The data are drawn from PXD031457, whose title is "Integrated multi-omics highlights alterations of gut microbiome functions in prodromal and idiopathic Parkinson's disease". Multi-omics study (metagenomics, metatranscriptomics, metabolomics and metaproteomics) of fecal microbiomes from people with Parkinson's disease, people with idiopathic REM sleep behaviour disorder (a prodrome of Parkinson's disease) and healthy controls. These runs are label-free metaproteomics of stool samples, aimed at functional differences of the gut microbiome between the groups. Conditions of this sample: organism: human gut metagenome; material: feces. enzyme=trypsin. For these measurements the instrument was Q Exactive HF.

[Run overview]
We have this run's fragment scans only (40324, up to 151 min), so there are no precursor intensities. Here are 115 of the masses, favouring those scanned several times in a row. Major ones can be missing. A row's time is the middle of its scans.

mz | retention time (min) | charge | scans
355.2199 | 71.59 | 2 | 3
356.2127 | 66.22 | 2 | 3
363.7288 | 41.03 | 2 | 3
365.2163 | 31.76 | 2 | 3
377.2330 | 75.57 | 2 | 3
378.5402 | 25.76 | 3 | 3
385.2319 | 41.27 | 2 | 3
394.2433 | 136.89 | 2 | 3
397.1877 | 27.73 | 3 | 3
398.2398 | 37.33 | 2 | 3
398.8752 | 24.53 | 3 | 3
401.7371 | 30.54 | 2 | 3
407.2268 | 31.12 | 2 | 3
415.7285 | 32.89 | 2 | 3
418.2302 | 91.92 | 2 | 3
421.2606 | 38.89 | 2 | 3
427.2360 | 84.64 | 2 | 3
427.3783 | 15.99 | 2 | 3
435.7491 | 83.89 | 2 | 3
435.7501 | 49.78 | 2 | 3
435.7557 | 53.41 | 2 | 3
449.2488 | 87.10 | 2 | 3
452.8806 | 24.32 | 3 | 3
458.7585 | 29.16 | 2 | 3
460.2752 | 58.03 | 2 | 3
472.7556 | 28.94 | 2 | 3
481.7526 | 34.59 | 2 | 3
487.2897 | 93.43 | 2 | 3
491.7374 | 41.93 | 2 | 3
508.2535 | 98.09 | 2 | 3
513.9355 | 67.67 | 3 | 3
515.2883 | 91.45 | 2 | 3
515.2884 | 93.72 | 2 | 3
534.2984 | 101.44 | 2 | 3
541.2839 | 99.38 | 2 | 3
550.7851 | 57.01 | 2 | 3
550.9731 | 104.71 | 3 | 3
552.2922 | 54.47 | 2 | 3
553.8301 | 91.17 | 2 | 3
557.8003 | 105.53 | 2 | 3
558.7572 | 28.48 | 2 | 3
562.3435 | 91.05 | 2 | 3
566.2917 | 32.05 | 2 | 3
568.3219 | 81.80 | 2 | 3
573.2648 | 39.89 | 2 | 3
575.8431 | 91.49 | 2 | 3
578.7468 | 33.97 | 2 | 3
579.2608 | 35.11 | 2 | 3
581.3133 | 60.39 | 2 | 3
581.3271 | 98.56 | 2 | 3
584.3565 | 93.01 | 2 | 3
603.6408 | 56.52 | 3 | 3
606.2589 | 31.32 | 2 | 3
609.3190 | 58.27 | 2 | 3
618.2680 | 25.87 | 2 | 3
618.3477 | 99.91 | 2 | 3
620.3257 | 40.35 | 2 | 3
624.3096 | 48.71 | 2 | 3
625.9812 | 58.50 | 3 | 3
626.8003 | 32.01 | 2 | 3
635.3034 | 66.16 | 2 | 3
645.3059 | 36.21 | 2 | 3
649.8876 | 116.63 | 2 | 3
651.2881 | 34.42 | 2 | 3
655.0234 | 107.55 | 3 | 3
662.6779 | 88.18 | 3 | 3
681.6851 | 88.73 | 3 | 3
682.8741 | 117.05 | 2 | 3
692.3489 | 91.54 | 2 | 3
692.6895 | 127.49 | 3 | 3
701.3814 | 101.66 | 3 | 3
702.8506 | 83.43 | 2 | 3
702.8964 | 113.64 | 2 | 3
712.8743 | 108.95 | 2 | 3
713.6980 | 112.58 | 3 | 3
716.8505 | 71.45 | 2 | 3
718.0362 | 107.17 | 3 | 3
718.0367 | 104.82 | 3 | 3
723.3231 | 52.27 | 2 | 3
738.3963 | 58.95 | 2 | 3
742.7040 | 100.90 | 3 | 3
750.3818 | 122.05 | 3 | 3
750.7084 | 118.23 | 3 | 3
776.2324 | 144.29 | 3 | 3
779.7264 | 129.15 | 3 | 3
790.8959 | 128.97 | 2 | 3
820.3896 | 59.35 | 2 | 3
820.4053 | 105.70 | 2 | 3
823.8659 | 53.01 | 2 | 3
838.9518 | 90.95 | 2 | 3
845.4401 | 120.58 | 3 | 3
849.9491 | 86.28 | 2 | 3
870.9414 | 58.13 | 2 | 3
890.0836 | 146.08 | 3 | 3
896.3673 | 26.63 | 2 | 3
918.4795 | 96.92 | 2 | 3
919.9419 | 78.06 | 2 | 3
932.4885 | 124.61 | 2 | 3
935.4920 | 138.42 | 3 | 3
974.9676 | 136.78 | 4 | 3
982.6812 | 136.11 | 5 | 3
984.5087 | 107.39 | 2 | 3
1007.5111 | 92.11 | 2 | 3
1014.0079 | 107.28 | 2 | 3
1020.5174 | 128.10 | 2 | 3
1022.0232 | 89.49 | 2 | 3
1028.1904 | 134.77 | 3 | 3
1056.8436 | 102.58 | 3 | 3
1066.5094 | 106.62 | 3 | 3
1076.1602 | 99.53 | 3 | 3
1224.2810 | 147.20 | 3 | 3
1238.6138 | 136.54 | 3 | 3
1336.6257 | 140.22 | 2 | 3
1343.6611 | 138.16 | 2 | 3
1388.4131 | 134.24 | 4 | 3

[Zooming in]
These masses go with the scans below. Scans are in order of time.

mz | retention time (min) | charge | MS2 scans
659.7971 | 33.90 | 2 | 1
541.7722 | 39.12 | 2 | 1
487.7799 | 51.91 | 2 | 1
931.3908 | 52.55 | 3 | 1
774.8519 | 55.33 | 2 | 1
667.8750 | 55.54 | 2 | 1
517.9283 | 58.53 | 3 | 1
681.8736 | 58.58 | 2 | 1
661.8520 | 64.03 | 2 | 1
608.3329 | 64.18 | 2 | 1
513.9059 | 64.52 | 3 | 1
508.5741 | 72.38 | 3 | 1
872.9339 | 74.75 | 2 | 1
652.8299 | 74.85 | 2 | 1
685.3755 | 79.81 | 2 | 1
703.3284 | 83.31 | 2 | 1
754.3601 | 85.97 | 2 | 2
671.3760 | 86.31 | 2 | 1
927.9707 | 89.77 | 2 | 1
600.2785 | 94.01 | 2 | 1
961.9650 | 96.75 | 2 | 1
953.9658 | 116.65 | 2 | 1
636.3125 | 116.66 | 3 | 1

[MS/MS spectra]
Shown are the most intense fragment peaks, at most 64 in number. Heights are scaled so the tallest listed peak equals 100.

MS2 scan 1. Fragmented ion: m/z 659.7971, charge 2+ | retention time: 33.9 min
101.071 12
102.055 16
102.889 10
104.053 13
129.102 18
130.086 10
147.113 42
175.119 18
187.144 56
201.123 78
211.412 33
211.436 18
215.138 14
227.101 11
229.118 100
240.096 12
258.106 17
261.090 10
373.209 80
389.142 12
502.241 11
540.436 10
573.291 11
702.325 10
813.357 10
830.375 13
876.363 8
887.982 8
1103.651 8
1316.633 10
Fragment annotation:
147.113  y1
373.209  y3
502.241  y4
573.291  y5
702.325  y6
830.375  y7
229.118  b2
129.102  y1-H2O
130.086  y1-NH3
813.357  y7-NH3
201.123  a2
227.101  internal-EP
240.096  internal-EQ-H2O
258.106  internal-EQ
261.090  internal-EM
389.142  internal-MEQ
101.071  Imm-Q
102.055  Imm-E
104.053  Imm-M
Peptide: VEMEQEAEPEK, probability 0.99

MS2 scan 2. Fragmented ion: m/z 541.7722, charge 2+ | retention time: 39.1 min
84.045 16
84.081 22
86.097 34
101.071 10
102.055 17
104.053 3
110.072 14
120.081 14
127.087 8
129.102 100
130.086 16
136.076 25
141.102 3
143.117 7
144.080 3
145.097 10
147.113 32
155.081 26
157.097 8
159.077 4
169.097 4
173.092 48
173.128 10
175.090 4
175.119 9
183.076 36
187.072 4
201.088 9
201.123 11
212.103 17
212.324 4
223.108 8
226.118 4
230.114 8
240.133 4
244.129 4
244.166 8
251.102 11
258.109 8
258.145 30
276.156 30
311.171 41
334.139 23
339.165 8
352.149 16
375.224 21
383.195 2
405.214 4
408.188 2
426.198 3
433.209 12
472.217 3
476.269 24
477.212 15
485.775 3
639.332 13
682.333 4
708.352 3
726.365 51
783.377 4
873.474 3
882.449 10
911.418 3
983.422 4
Fragment annotation: none
Peptide: no reliable match

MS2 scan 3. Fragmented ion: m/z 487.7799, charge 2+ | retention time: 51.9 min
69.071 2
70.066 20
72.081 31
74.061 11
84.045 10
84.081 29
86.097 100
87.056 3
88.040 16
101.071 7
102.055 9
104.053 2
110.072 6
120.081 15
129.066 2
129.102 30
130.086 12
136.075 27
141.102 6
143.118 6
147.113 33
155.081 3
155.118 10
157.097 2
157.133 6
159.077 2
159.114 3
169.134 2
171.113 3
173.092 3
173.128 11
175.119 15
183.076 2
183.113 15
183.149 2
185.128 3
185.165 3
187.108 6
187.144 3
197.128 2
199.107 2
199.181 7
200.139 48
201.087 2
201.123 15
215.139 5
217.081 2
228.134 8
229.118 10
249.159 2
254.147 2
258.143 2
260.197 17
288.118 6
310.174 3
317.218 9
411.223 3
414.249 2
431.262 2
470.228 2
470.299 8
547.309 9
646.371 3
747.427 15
Fragment annotation:
147.113  y1
260.197  y2
317.218  y3
547.309  y5
646.371  y6
747.427  y7
228.134  b2
129.102  y1-H2O
130.086  y1-NH3
411.223  b4-NH3
87.056  a1
200.139  a2
143.118  internal-GL-CO
171.113  internal-GL
173.128  internal-TV-CO
183.113  internal-TV-H2O
187.144  internal-IT-CO
197.128  internal-IT-H2O
201.123  internal-TV
215.139  internal-IT
288.118  internal-TEG
72.081  Imm-V
74.061  Imm-T
84.045  Imm-E-H2O
84.081  Imm-K-NH3
86.097  Imm-L/I
102.055  Imm-E
Peptide: NITVTEGLK, probability 0.95

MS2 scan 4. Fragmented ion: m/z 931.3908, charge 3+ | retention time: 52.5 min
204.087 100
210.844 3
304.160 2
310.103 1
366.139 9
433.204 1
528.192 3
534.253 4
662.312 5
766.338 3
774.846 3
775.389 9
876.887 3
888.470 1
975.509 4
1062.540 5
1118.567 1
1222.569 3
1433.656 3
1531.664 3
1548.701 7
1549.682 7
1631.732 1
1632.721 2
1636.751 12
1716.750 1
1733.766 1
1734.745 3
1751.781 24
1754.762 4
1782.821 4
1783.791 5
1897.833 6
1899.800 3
Fragment annotation:
304.160  y2
433.204  y3
534.253  y4
662.312  y5
775.389  y6
888.470  y7
975.509  y8
1062.540  y9
1222.569  y10
1433.656  y12
310.103  b3-NH3
204.087  oxonium HexNAc
366.139  oxonium HexHexNAc
528.192  oxonium Hex2HexNAc
774.846  Y0²⁺
1548.701  Y0
1751.781  Y1
1897.833  Y1+Fuc
1549.682  Y0 isotope
Peptide: DPN(HexNAc3Hex3Fuc1)C(cam)SSILQTEER as its M+2 isotope, probability 0.90

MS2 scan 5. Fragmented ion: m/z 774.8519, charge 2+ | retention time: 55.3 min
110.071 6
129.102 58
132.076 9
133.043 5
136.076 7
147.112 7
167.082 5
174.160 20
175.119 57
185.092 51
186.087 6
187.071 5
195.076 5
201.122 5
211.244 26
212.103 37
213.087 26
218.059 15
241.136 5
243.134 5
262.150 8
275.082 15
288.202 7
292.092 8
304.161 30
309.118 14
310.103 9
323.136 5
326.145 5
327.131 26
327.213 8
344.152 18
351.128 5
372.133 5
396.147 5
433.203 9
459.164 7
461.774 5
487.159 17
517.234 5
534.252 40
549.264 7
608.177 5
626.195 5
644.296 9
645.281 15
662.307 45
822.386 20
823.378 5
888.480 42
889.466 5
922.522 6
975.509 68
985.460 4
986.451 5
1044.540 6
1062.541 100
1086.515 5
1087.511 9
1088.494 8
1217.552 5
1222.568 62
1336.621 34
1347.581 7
Fragment annotation:
175.119  y1
304.161  y2
433.203  y3
534.252  y4
662.307  y5
888.480  y7
975.509  y8
1062.541  y9
1222.568  y10
1336.621  y11
213.087  b2
327.131  b3
487.159  b4
644.296  y5-H2O
645.281  y5-NH3
1044.540  y9-H2O
195.076  b2-H2O
309.118  b3-H2O
310.103  b3-NH3
185.092  a2
459.164  a4
201.122  internal-SI
212.103  internal-PN
275.082  internal-NC(cam)
372.133  internal-PNC(cam)
133.043  Imm-C(cam)
Peptide: DPNC(cam)SSILQTEER, probability 0.99

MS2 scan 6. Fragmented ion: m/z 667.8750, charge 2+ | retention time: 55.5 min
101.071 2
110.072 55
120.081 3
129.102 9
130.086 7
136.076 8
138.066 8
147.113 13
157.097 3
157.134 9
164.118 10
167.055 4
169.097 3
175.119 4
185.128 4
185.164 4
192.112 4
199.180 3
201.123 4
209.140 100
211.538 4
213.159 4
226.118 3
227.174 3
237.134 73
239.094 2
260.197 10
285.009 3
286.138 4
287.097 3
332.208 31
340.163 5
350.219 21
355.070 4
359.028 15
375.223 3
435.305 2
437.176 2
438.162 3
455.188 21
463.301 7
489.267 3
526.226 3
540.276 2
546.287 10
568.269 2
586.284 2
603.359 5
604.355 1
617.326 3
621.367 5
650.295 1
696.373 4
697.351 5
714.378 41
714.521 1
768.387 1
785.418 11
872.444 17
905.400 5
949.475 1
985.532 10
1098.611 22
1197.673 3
Fragment annotation:
147.113  y1
260.197  y2
375.223  y3
489.267  y4
546.287  y5
617.326  y6
714.378  y7
785.418  y8
872.444  y9
985.532  y10
1098.611  y11
1197.673  y12
237.134  b2
350.219  b3
463.301  b4
621.367  b6
129.102  y1-H2O
130.086  y1-NH3
696.373  y7-H2O
697.351  y7-NH3
768.387  y8-NH3
332.208  b3-H2O
603.359  b6-H2O
209.140  a2
435.305  a4
169.097  internal-AP
185.164  internal-VI-CO
199.180  internal-II-CO
201.123  internal-IS
213.159  internal-VI
226.118  internal-PAG
227.174  internal-II
287.097  internal-GND
340.163  internal-PAGN
455.188  internal-PAGND
568.269  internal-PAGNDL
110.072  Imm-H
604.355  b6-H2O isotope
Peptide: HVIISAPAGNDLK, probability 0.99

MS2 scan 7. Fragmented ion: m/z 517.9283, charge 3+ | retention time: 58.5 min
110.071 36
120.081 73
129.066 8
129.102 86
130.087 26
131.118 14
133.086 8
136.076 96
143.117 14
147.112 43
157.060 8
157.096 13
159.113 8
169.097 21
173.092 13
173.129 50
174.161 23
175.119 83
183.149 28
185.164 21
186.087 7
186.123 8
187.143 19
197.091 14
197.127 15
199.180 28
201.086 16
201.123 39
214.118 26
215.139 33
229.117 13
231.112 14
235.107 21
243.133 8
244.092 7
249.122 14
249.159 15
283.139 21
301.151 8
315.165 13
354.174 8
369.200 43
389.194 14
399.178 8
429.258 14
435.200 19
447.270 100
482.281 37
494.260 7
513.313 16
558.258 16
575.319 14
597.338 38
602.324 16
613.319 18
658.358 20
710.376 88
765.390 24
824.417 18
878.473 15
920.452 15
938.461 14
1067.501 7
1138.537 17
Fragment annotation:
175.119  y1
369.200  y3
482.281  y4
613.319  y5
710.376  y6
824.417  y7
938.461  y8
1067.501  y9
1138.537  y10
214.118  b2
301.151  b3
197.091  b2-NH3
283.139  b3-H2O
186.123  a2
315.165  internal-NSL
110.071  Imm-H
Peptide: VNSLAENNPMLGHR, probability 0.99

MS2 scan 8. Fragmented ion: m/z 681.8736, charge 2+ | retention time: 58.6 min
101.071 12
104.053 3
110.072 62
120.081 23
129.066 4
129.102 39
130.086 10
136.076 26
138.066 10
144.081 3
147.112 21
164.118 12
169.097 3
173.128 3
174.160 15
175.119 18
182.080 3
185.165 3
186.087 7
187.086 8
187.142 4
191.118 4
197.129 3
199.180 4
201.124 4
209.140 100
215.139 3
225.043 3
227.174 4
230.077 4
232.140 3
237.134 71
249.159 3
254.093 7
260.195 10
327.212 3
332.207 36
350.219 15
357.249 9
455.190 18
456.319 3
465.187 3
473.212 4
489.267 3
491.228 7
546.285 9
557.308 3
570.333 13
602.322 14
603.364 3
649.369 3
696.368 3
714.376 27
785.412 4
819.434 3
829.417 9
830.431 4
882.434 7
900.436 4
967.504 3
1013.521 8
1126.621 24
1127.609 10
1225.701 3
Compared with scan 6, this peptide measures about 28.00 Da heavier. Recurring here: scan 6's b2, b3, y1, y2, y4, y5, y7 and y8. Moved by the same mass: that scan's b6 to 649.369, y9 to 900.436, y10 to 1013.521, y11 to 1126.621.
Fragment annotation:
147.112  y1
260.195  y2
489.267  y4
546.285  y5
714.376  y7
785.412  y8
900.436  y9
1013.521  y10
1126.621  y11
237.134  b2
350.219  b3
649.369  b6
129.102  y1-H2O
130.086  y1-NH3
696.368  y7-H2O
882.434  y9-H2O
332.207  b3-H2O
209.140  a2
101.071  internal-AG-CO
129.066  internal-AG
169.097  internal-AP
199.180  internal-II-CO
227.174  internal-II
230.077  internal-ND
455.190  internal-PAGND
110.072  Imm-H
1127.609  y11 isotope
Peptide: HVIIS(fo)APAGNDLK, probability 0.90

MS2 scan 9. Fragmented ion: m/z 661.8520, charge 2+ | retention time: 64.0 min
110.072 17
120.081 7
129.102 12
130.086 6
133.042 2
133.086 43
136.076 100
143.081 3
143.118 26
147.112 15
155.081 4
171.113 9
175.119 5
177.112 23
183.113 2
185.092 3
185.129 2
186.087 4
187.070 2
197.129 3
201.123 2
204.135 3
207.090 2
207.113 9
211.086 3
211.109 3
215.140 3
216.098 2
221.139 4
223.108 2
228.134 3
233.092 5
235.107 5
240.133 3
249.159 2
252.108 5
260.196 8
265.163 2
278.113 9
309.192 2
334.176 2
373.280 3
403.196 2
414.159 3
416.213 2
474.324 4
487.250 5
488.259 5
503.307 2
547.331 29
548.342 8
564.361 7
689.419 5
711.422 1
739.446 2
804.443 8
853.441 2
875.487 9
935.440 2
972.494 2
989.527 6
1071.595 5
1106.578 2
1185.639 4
Fragment annotation:
147.112  y1
260.196  y2
373.280  y3
474.324  y4
689.419  y6
804.443  y7
875.487  y8
989.527  y9
171.113  b2
334.176  b3
129.102  y1-H2O
130.086  y1-NH3
972.494  y9-NH3
143.118  a2
186.087  internal-NA
187.070  internal-AD
197.129  internal-TI-H2O
215.140  internal-TI
216.098  internal-NT
278.113  internal-YN
136.076  Imm-Y
Peptide: GLYNADNTTIIK, probability 0.99

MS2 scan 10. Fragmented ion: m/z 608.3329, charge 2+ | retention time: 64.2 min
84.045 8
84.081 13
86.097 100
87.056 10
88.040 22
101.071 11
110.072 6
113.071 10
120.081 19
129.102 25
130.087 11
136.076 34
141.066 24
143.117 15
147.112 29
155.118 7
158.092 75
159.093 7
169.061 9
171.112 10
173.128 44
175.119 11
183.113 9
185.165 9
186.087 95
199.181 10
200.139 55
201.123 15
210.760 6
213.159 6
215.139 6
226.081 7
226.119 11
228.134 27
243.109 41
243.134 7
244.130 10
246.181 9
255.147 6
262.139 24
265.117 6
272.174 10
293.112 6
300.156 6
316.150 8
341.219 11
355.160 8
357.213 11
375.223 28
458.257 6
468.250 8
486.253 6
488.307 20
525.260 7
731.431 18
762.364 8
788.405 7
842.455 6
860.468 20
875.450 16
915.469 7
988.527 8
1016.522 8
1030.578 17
Fragment annotation:
147.112  y1
375.223  y3
488.307  y4
731.431  y7
860.468  y8
1030.578  y10
186.087  b2
243.109  b3
129.102  y1-H2O
130.087  y1-NH3
357.213  y3-H2O
842.455  y8-H2O
169.061  b2-NH3
226.081  b3-NH3
87.056  a1
158.092  a2
143.117  internal-GL-CO
171.112  internal-GL
185.165  internal-VI-CO
213.159  internal-VI
215.139  internal-LE-CO
226.119  internal-GSV-H2O
243.134  internal-LE
244.130  internal-GSV
300.156  internal-GLE
84.045  Imm-E-H2O
84.081  Imm-K-NH3
86.097  Imm-L/I
159.093  a2 isotope
Peptide: NAGLEGSVIVEK, probability 0.98

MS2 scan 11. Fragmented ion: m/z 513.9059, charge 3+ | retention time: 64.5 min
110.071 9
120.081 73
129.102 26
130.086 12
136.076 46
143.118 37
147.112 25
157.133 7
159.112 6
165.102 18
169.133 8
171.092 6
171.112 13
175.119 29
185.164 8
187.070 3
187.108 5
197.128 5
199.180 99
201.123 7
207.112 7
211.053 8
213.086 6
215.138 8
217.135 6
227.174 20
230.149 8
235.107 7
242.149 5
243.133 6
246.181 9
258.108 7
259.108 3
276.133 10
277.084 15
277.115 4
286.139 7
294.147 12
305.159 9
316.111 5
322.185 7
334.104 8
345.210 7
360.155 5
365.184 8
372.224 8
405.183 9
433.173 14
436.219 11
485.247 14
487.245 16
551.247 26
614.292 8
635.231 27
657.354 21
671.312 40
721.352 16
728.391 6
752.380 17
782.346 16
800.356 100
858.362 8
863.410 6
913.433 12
Fragment annotation:
147.112  y1
294.147  y2
365.184  y3
436.219  y4
551.247  y5
721.352  y7
277.084  b2
334.104  b3
433.173  b4
635.231  b6
129.102  y1-H2O
130.086  y1-NH3
230.149  y2-CH4SO
276.133  y2-H2O
372.224  y4-CH4SO
487.245  y5-CH4SO
657.354  y7-CH4SO
728.391  y8-CH4SO
213.086  b2-CH4SO
858.362  b9-H2O
405.183  a4
Peptide: M(ox)EGVSDIAGIDAAM(ox)K, probability 0.99

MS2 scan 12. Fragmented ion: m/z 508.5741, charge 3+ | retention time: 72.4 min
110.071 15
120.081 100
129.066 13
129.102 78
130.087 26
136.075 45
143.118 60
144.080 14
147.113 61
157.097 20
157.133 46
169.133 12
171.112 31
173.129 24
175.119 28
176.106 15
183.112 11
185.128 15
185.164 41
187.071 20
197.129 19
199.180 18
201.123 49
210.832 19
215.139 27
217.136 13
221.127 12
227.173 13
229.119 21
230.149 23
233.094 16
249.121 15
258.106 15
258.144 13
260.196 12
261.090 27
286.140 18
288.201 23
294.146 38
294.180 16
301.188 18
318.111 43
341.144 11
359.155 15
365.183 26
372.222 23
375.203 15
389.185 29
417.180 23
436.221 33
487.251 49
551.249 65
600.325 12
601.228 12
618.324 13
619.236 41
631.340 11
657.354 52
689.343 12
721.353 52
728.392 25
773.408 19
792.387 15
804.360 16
Compared with scan 11, the neutral mass is about 16.00 Da lighter. Recurring here: that scan's y1, y2, y3, y4, y5 and y7. Shifted by that mass: scan 11's b2 to 261.090, b3 to 318.111, b4 to 417.180, b6 to 619.236.
Fragment annotation:
147.113  y1
294.146  y2
365.183  y3
436.221  y4
551.249  y5
721.353  y7
792.387  y8
261.090  b2
318.111  b3
417.180  b4
619.236  b6
129.102  y1-H2O
130.087  y1-NH3
230.149  y2-CH4SO
301.188  y3-CH4SO
372.222  y4-CH4SO
487.251  y5-CH4SO
600.325  y6-CH4SO
657.354  y7-CH4SO
728.392  y8-CH4SO
601.228  b6-H2O
233.094  a2
389.185  a4
258.106  internal-DAA
286.140  internal-EGV
359.155  internal-GVSD
Peptide: MEGVSDIAGIDAAM(ox)K, probability 0.99

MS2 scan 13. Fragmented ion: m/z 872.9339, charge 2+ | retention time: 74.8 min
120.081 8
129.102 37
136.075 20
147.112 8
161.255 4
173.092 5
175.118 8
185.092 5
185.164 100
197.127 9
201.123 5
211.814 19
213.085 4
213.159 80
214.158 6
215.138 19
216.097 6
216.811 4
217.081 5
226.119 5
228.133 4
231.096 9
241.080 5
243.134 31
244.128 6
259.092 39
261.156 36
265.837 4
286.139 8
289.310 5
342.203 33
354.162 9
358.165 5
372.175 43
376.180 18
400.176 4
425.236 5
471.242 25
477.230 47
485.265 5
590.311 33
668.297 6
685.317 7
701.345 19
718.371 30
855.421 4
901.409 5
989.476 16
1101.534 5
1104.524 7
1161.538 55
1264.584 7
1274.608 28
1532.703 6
Fragment annotation:
147.112  y1
261.156  y2
376.180  y3
477.230  y4
590.311  y5
718.371  y6
989.476  y9
1104.524  y10
1161.538  y11
1274.608  y12
1532.703  y14
213.159  b2
342.203  b3
471.242  b4
129.102  y1-H2O
244.128  y2-NH3
358.165  y3-H2O
701.345  y6-NH3
185.164  a2
197.127  internal-LT-H2O
215.138  internal-LT
217.081  internal-TD
228.133  internal-VQ
231.096  internal-EE-CO
241.080  internal-EE-H2O
243.134  internal-LE
259.092  internal-EE
286.139  internal-LGD
354.162  internal-LEE-H2O
372.175  internal-LEE
400.176  internal-DGVQ
485.265  internal-LEEL
Peptide: VLEELGDDGVQLTDNK, probability 0.99

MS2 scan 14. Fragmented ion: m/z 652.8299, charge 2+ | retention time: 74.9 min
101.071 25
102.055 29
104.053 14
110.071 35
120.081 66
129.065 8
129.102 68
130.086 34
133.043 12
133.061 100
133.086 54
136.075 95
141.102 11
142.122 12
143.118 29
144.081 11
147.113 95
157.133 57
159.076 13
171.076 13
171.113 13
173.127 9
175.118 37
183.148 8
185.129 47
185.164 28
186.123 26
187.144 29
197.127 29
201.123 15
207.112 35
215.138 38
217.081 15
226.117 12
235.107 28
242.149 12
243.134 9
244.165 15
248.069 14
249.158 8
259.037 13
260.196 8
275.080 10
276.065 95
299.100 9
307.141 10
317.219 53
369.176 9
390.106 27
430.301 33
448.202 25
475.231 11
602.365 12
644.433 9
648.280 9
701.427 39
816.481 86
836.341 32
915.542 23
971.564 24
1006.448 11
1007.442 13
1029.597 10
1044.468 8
Fragment annotation:
147.113  y1
260.196  y2
317.219  y3
430.301  y4
644.433  y6
816.481  y8
915.542  y9
1029.597  y10
276.065  b2
390.106  b3
129.102  y1-H2O
130.086  y1-NH3
248.069  a2
133.043  Imm-C(cam)
Peptide: DC(cam)NVGDTIIGIK, probability 0.99

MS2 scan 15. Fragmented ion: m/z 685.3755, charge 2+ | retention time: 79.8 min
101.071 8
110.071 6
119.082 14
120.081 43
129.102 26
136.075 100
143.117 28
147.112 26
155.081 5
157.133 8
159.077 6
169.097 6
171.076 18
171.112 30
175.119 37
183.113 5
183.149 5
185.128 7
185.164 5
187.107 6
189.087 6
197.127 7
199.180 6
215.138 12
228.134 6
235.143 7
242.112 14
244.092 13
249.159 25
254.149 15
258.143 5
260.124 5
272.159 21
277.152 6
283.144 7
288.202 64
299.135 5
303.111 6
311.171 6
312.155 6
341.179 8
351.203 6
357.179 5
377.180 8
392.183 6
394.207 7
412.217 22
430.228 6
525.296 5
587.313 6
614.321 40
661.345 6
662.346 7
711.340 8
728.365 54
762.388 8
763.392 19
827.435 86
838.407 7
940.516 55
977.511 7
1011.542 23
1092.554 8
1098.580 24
Fragment annotation:
175.119  y1
288.202  y2
614.321  y5
728.365  y6
827.435  y7
940.516  y8
1011.542  y9
1098.580  y10
171.112  b2
272.159  b3
430.228  b5
711.340  y6-NH3
254.149  b3-H2O
341.179  b4-H2O
412.217  b5-H2O
525.296  b6-H2O
143.117  a2
157.133  internal-AI-CO
159.077  internal-SA
171.076  internal-TS-H2O
185.128  internal-AI
189.087  internal-TS
197.127  internal-LT-H2O
215.138  internal-LT
242.112  internal-TSA-H2O
260.124  internal-TSA
311.171  internal-VNP
Peptide: GLTSAIVNPNDLR, probability 0.99

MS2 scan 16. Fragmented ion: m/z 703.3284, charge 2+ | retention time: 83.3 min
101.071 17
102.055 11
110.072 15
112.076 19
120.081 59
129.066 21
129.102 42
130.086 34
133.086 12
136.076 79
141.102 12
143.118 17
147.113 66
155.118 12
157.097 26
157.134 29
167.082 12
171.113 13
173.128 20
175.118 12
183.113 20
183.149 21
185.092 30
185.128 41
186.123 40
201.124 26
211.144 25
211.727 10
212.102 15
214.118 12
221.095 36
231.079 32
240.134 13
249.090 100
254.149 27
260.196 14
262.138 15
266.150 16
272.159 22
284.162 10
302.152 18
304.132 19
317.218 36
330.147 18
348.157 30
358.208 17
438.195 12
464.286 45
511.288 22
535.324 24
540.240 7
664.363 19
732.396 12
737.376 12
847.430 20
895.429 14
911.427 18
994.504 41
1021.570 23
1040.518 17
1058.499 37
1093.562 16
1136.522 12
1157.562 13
Fragment annotation:
147.113  y1
260.196  y2
317.218  y3
464.286  y4
535.324  y5
895.429  y8
1058.499  y9
1157.562  y10
249.090  b2
348.157  b3
129.102  y1-H2O
130.086  y1-NH3
185.092  b2-CH4SO
231.079  b2-H2O
284.162  b3-CH4SO
330.147  b3-H2O
221.095  a2
143.118  internal-GL-CO
171.113  internal-GL
173.128  internal-TV-CO
183.113  internal-TV-H2O
201.124  internal-TV
120.081  Imm-F
136.076  Imm-Y
Peptide: M(ox)TVYDNMAFGLK, probability 0.99

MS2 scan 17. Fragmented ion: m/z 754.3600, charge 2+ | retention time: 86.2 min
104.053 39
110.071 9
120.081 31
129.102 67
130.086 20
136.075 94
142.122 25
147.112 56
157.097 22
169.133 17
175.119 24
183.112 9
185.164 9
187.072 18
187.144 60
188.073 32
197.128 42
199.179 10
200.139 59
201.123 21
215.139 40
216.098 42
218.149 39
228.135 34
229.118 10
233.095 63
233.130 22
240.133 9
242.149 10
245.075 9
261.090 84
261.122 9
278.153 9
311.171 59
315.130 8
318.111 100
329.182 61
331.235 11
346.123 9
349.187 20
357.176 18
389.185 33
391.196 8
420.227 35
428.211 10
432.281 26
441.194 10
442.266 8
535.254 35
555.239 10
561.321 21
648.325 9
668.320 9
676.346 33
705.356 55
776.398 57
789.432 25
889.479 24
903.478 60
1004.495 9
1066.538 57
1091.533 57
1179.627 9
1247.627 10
Compared with scan 12, this peptide measures about 16.00 Da lighter. Recurring here: scan 12's b2, b3 and y1. Moved by the same mass: scan 12's y2 to 278.153, y3 to 349.187, y4 to 420.227, y5 to 535.254, y7 to 705.356.
Fragment annotation:
147.112  y1
278.153  y2
349.187  y3
420.227  y4
535.254  y5
705.356  y7
776.398  y8
889.479  y9
1004.495  y10
1091.533  y11
1247.627  y13
261.090  b2
318.111  b3
129.102  y1-H2O
130.086  y1-NH3
233.095  a2
242.149  internal-IAG
357.176  internal-DIAG
104.053  Imm-M
Peptide: MEGVSDIAGIDAAMK, probability 0.99
Apparently also in the isolation window: ITNLYNLDETIAK/2 at m/z 754.40, with b2 215.139, y2 218.149, b3 329.182, y3 331.235, y4 432.281, b4 442.266, y5 561.321, y6 676.346, y7 789.432, y8 903.478, y9 1066.538, y10 1179.627

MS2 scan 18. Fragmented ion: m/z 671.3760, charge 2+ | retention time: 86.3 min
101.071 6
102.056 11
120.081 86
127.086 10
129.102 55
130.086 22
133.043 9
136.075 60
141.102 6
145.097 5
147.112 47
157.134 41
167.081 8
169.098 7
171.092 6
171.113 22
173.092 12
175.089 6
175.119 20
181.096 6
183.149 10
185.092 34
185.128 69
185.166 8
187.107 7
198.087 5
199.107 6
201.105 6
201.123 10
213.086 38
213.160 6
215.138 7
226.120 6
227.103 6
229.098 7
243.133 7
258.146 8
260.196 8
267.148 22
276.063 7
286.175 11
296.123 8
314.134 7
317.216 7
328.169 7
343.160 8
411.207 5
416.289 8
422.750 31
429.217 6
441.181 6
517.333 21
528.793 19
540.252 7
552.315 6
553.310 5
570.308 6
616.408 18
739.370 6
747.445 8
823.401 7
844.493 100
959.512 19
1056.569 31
Fragment annotation:
147.112  y1
260.196  y2
317.216  y3
416.289  y4
517.333  y5
616.408  y6
747.445  y7
844.493  y8
422.750  y8²⁺
959.512  y9
1056.569  y10
528.793  y10²⁺
185.128  b2
286.175  b3
129.102  y1-H2O
130.086  y1-NH3
570.308  y11-H2O²⁺
157.134  a2
145.097  internal-AT-CO
171.113  internal-GL
173.092  internal-AT
181.096  internal-TP-H2O
185.092  internal-PD-CO
199.107  internal-TP
201.105  internal-PM-CO
201.123  internal-VT
213.086  internal-PD
229.098  internal-PM
258.146  internal-TVG
296.123  internal-TPD-H2O
314.134  internal-TPD
328.169  internal-PMV
429.217  internal-PMVT
441.181  internal-PDPM
540.252  internal-PDPMV
Peptide: LATPDPMVTVGLK, probability 0.99

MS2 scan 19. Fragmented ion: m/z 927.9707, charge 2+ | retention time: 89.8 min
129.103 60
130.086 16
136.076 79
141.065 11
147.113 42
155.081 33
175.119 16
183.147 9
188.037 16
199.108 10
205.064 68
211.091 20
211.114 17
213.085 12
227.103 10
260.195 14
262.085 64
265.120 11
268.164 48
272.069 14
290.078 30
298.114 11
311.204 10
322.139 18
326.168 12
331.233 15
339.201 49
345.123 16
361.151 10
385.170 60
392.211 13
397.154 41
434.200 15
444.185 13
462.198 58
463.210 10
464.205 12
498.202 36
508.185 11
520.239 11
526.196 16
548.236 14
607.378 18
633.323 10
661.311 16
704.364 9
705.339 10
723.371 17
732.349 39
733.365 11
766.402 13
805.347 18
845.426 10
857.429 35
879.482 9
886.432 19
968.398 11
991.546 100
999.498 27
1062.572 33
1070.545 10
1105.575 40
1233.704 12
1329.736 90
Fragment annotation:
147.113  y1
260.195  y2
331.233  y3
607.378  y5
991.546  y9
1062.572  y10
1329.736  y13
205.064  b2
262.085  b3
526.196  b5
129.103  y1-H2O
130.086  y1-NH3
141.065  b2-CH4SO
361.151  b4-CH4SO
462.198  b5-CH4SO
508.185  b5-H2O
498.202  a5
268.164  internal-PGL
322.139  internal-GYT
339.201  internal-PGLA
385.170  internal-PTAD
548.236  internal-PTADY
661.311  internal-PTADYI
136.076  Imm-Y
Peptide: GM(ox)GYTPGLAPTADYIAIK, probability 0.99

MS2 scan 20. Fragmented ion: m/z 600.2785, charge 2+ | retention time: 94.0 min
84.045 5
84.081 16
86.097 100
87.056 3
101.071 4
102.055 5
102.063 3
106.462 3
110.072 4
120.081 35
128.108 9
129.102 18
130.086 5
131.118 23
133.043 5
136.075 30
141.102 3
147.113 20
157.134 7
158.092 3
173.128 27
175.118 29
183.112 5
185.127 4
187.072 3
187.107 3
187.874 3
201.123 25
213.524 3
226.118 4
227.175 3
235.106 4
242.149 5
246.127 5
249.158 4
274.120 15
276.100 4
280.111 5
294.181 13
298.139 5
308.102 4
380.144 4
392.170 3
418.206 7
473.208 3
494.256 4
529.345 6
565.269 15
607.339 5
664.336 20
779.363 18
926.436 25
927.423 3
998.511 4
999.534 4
Fragment annotation:
175.118  y1
418.206  y4
565.269  y5
664.336  y6
779.363  y7
926.436  y8
274.120  b2
158.092  y1-NH3
246.127  a2
187.072  internal-AD
280.111  internal-C(cam)F-CO
308.102  internal-C(cam)F
86.097  Imm-L/I
120.081  Imm-F
133.043  Imm-C(cam)
Peptide: LC(cam)FDVFGADR, probability 0.95

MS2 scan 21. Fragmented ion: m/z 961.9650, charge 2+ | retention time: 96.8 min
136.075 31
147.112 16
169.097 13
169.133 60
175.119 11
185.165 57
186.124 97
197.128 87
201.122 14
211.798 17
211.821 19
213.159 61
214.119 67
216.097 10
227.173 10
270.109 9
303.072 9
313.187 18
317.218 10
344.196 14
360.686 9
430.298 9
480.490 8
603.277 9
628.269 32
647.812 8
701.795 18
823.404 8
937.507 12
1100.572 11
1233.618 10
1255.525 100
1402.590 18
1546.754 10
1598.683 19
Fragment annotation:
147.112  y1
317.218  y3
430.298  y4
937.507  y8
1100.572  y9
214.119  b2
313.187  b3
1546.754  y13-CH4SO
186.124  a2
136.075  Imm-Y
Peptide: NVVTDM(ox)FYTYQDIAVK, probability 0.90

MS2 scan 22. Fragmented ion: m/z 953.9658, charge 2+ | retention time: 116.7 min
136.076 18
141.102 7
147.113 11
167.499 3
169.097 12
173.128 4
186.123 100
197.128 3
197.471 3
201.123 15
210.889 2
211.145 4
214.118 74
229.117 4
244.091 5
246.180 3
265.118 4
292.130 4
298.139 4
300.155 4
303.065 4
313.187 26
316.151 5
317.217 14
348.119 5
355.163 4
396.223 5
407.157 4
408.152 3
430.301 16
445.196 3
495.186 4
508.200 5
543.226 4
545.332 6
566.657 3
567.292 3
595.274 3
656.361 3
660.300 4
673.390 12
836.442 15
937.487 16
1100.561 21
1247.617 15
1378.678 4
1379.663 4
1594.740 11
Compared with scan 21, this peptide measures about 16.00 Da lighter. Recurring here: scan 21's b2, b3, y1, y3, y4, y8 and y9.
Fragment annotation:
147.113  y1
246.180  y2
317.217  y3
430.301  y4
545.332  y5
673.390  y6
836.442  y7
937.487  y8
1100.561  y9
1247.617  y10
1378.678  y11
1594.740  y13
214.118  b2
313.187  b3
660.300  b6
656.361  y6-NH3
396.223  b4-H2O
186.123  a2
173.128  internal-VT-CO
201.123  internal-VT
229.117  internal-DI
244.091  internal-QD
265.118  internal-YT
292.130  internal-YQ
298.139  internal-VTD-H2O
300.155  internal-DIA
316.151  internal-VTD
348.119  internal-TDM
407.157  internal-YQD
495.186  internal-TDMF
508.200  internal-TYQD
543.226  internal-MFYT
136.076  Imm-Y
1379.663  y11 isotope
Peptide: NVVTDMFYTYQDIAVK, probability 0.99

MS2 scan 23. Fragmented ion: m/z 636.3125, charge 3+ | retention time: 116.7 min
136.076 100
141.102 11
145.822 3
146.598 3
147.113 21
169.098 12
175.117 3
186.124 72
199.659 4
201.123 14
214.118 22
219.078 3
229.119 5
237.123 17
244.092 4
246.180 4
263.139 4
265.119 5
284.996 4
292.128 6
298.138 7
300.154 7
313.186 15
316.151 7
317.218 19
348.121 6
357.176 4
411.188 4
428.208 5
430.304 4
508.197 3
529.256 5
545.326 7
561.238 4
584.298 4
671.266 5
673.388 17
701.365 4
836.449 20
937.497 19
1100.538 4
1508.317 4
Same neutral mass as scan 22, in a different charge state and at about the same time. The peaks in common include scan 22's y1, y2, y3, y4, y5, y6, y7 and y8.
Fragment annotation:
147.113  y1
246.180  y2
317.218  y3
430.304  y4
545.326  y5
673.388  y6
836.449  y7
937.497  y8
214.118  b2
313.186  b3
529.256  b5
186.124  a2
201.123  internal-VT
229.119  internal-DI
237.123  internal-YT-CO
244.092  internal-QD
265.119  internal-YT
292.128  internal-YQ
298.138  internal-VTD-H2O
300.154  internal-DIA
316.151  internal-VTD
348.121  internal-TDM
357.176  internal-QDI
428.208  internal-QDIA
508.197  internal-TYQD
136.076  Imm-Y
Peptide: NVVTDMFYTYQDIAVK, probability 0.99

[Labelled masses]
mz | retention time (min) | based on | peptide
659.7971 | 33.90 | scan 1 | VEMEQEAEPEK
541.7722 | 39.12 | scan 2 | unassigned
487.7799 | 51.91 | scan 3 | NITVTEGLK
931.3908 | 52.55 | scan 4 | DPN(HexNAc3Hex3Fuc1)C(cam)SSILQTEER as its M+2 isotope
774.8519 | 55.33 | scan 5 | DPNC(cam)SSILQTEER
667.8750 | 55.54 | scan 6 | HVIISAPAGNDLK
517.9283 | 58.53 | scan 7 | VNSLAENNPMLGHR
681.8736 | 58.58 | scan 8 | HVIIS(fo)APAGNDLK
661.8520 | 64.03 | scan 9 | GLYNADNTTIIK
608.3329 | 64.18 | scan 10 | NAGLEGSVIVEK
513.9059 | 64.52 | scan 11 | M(ox)EGVSDIAGIDAAM(ox)K
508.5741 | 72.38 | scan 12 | MEGVSDIAGIDAAM(ox)K
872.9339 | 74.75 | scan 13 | VLEELGDDGVQLTDNK
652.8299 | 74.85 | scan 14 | DC(cam)NVGDTIIGIK
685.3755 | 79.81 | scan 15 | GLTSAIVNPNDLR
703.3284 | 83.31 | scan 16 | M(ox)TVYDNMAFGLK
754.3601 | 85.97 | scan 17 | MEGVSDIAGIDAAMK
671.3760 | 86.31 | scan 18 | LATPDPMVTVGLK
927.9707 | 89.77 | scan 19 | GM(ox)GYTPGLAPTADYIAIK
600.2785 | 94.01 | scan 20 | LC(cam)FDVFGADR
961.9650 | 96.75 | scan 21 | NVVTDM(ox)FYTYQDIAVK
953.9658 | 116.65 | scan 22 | NVVTDMFYTYQDIAVK
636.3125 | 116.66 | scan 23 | NVVTDMFYTYQDIAVK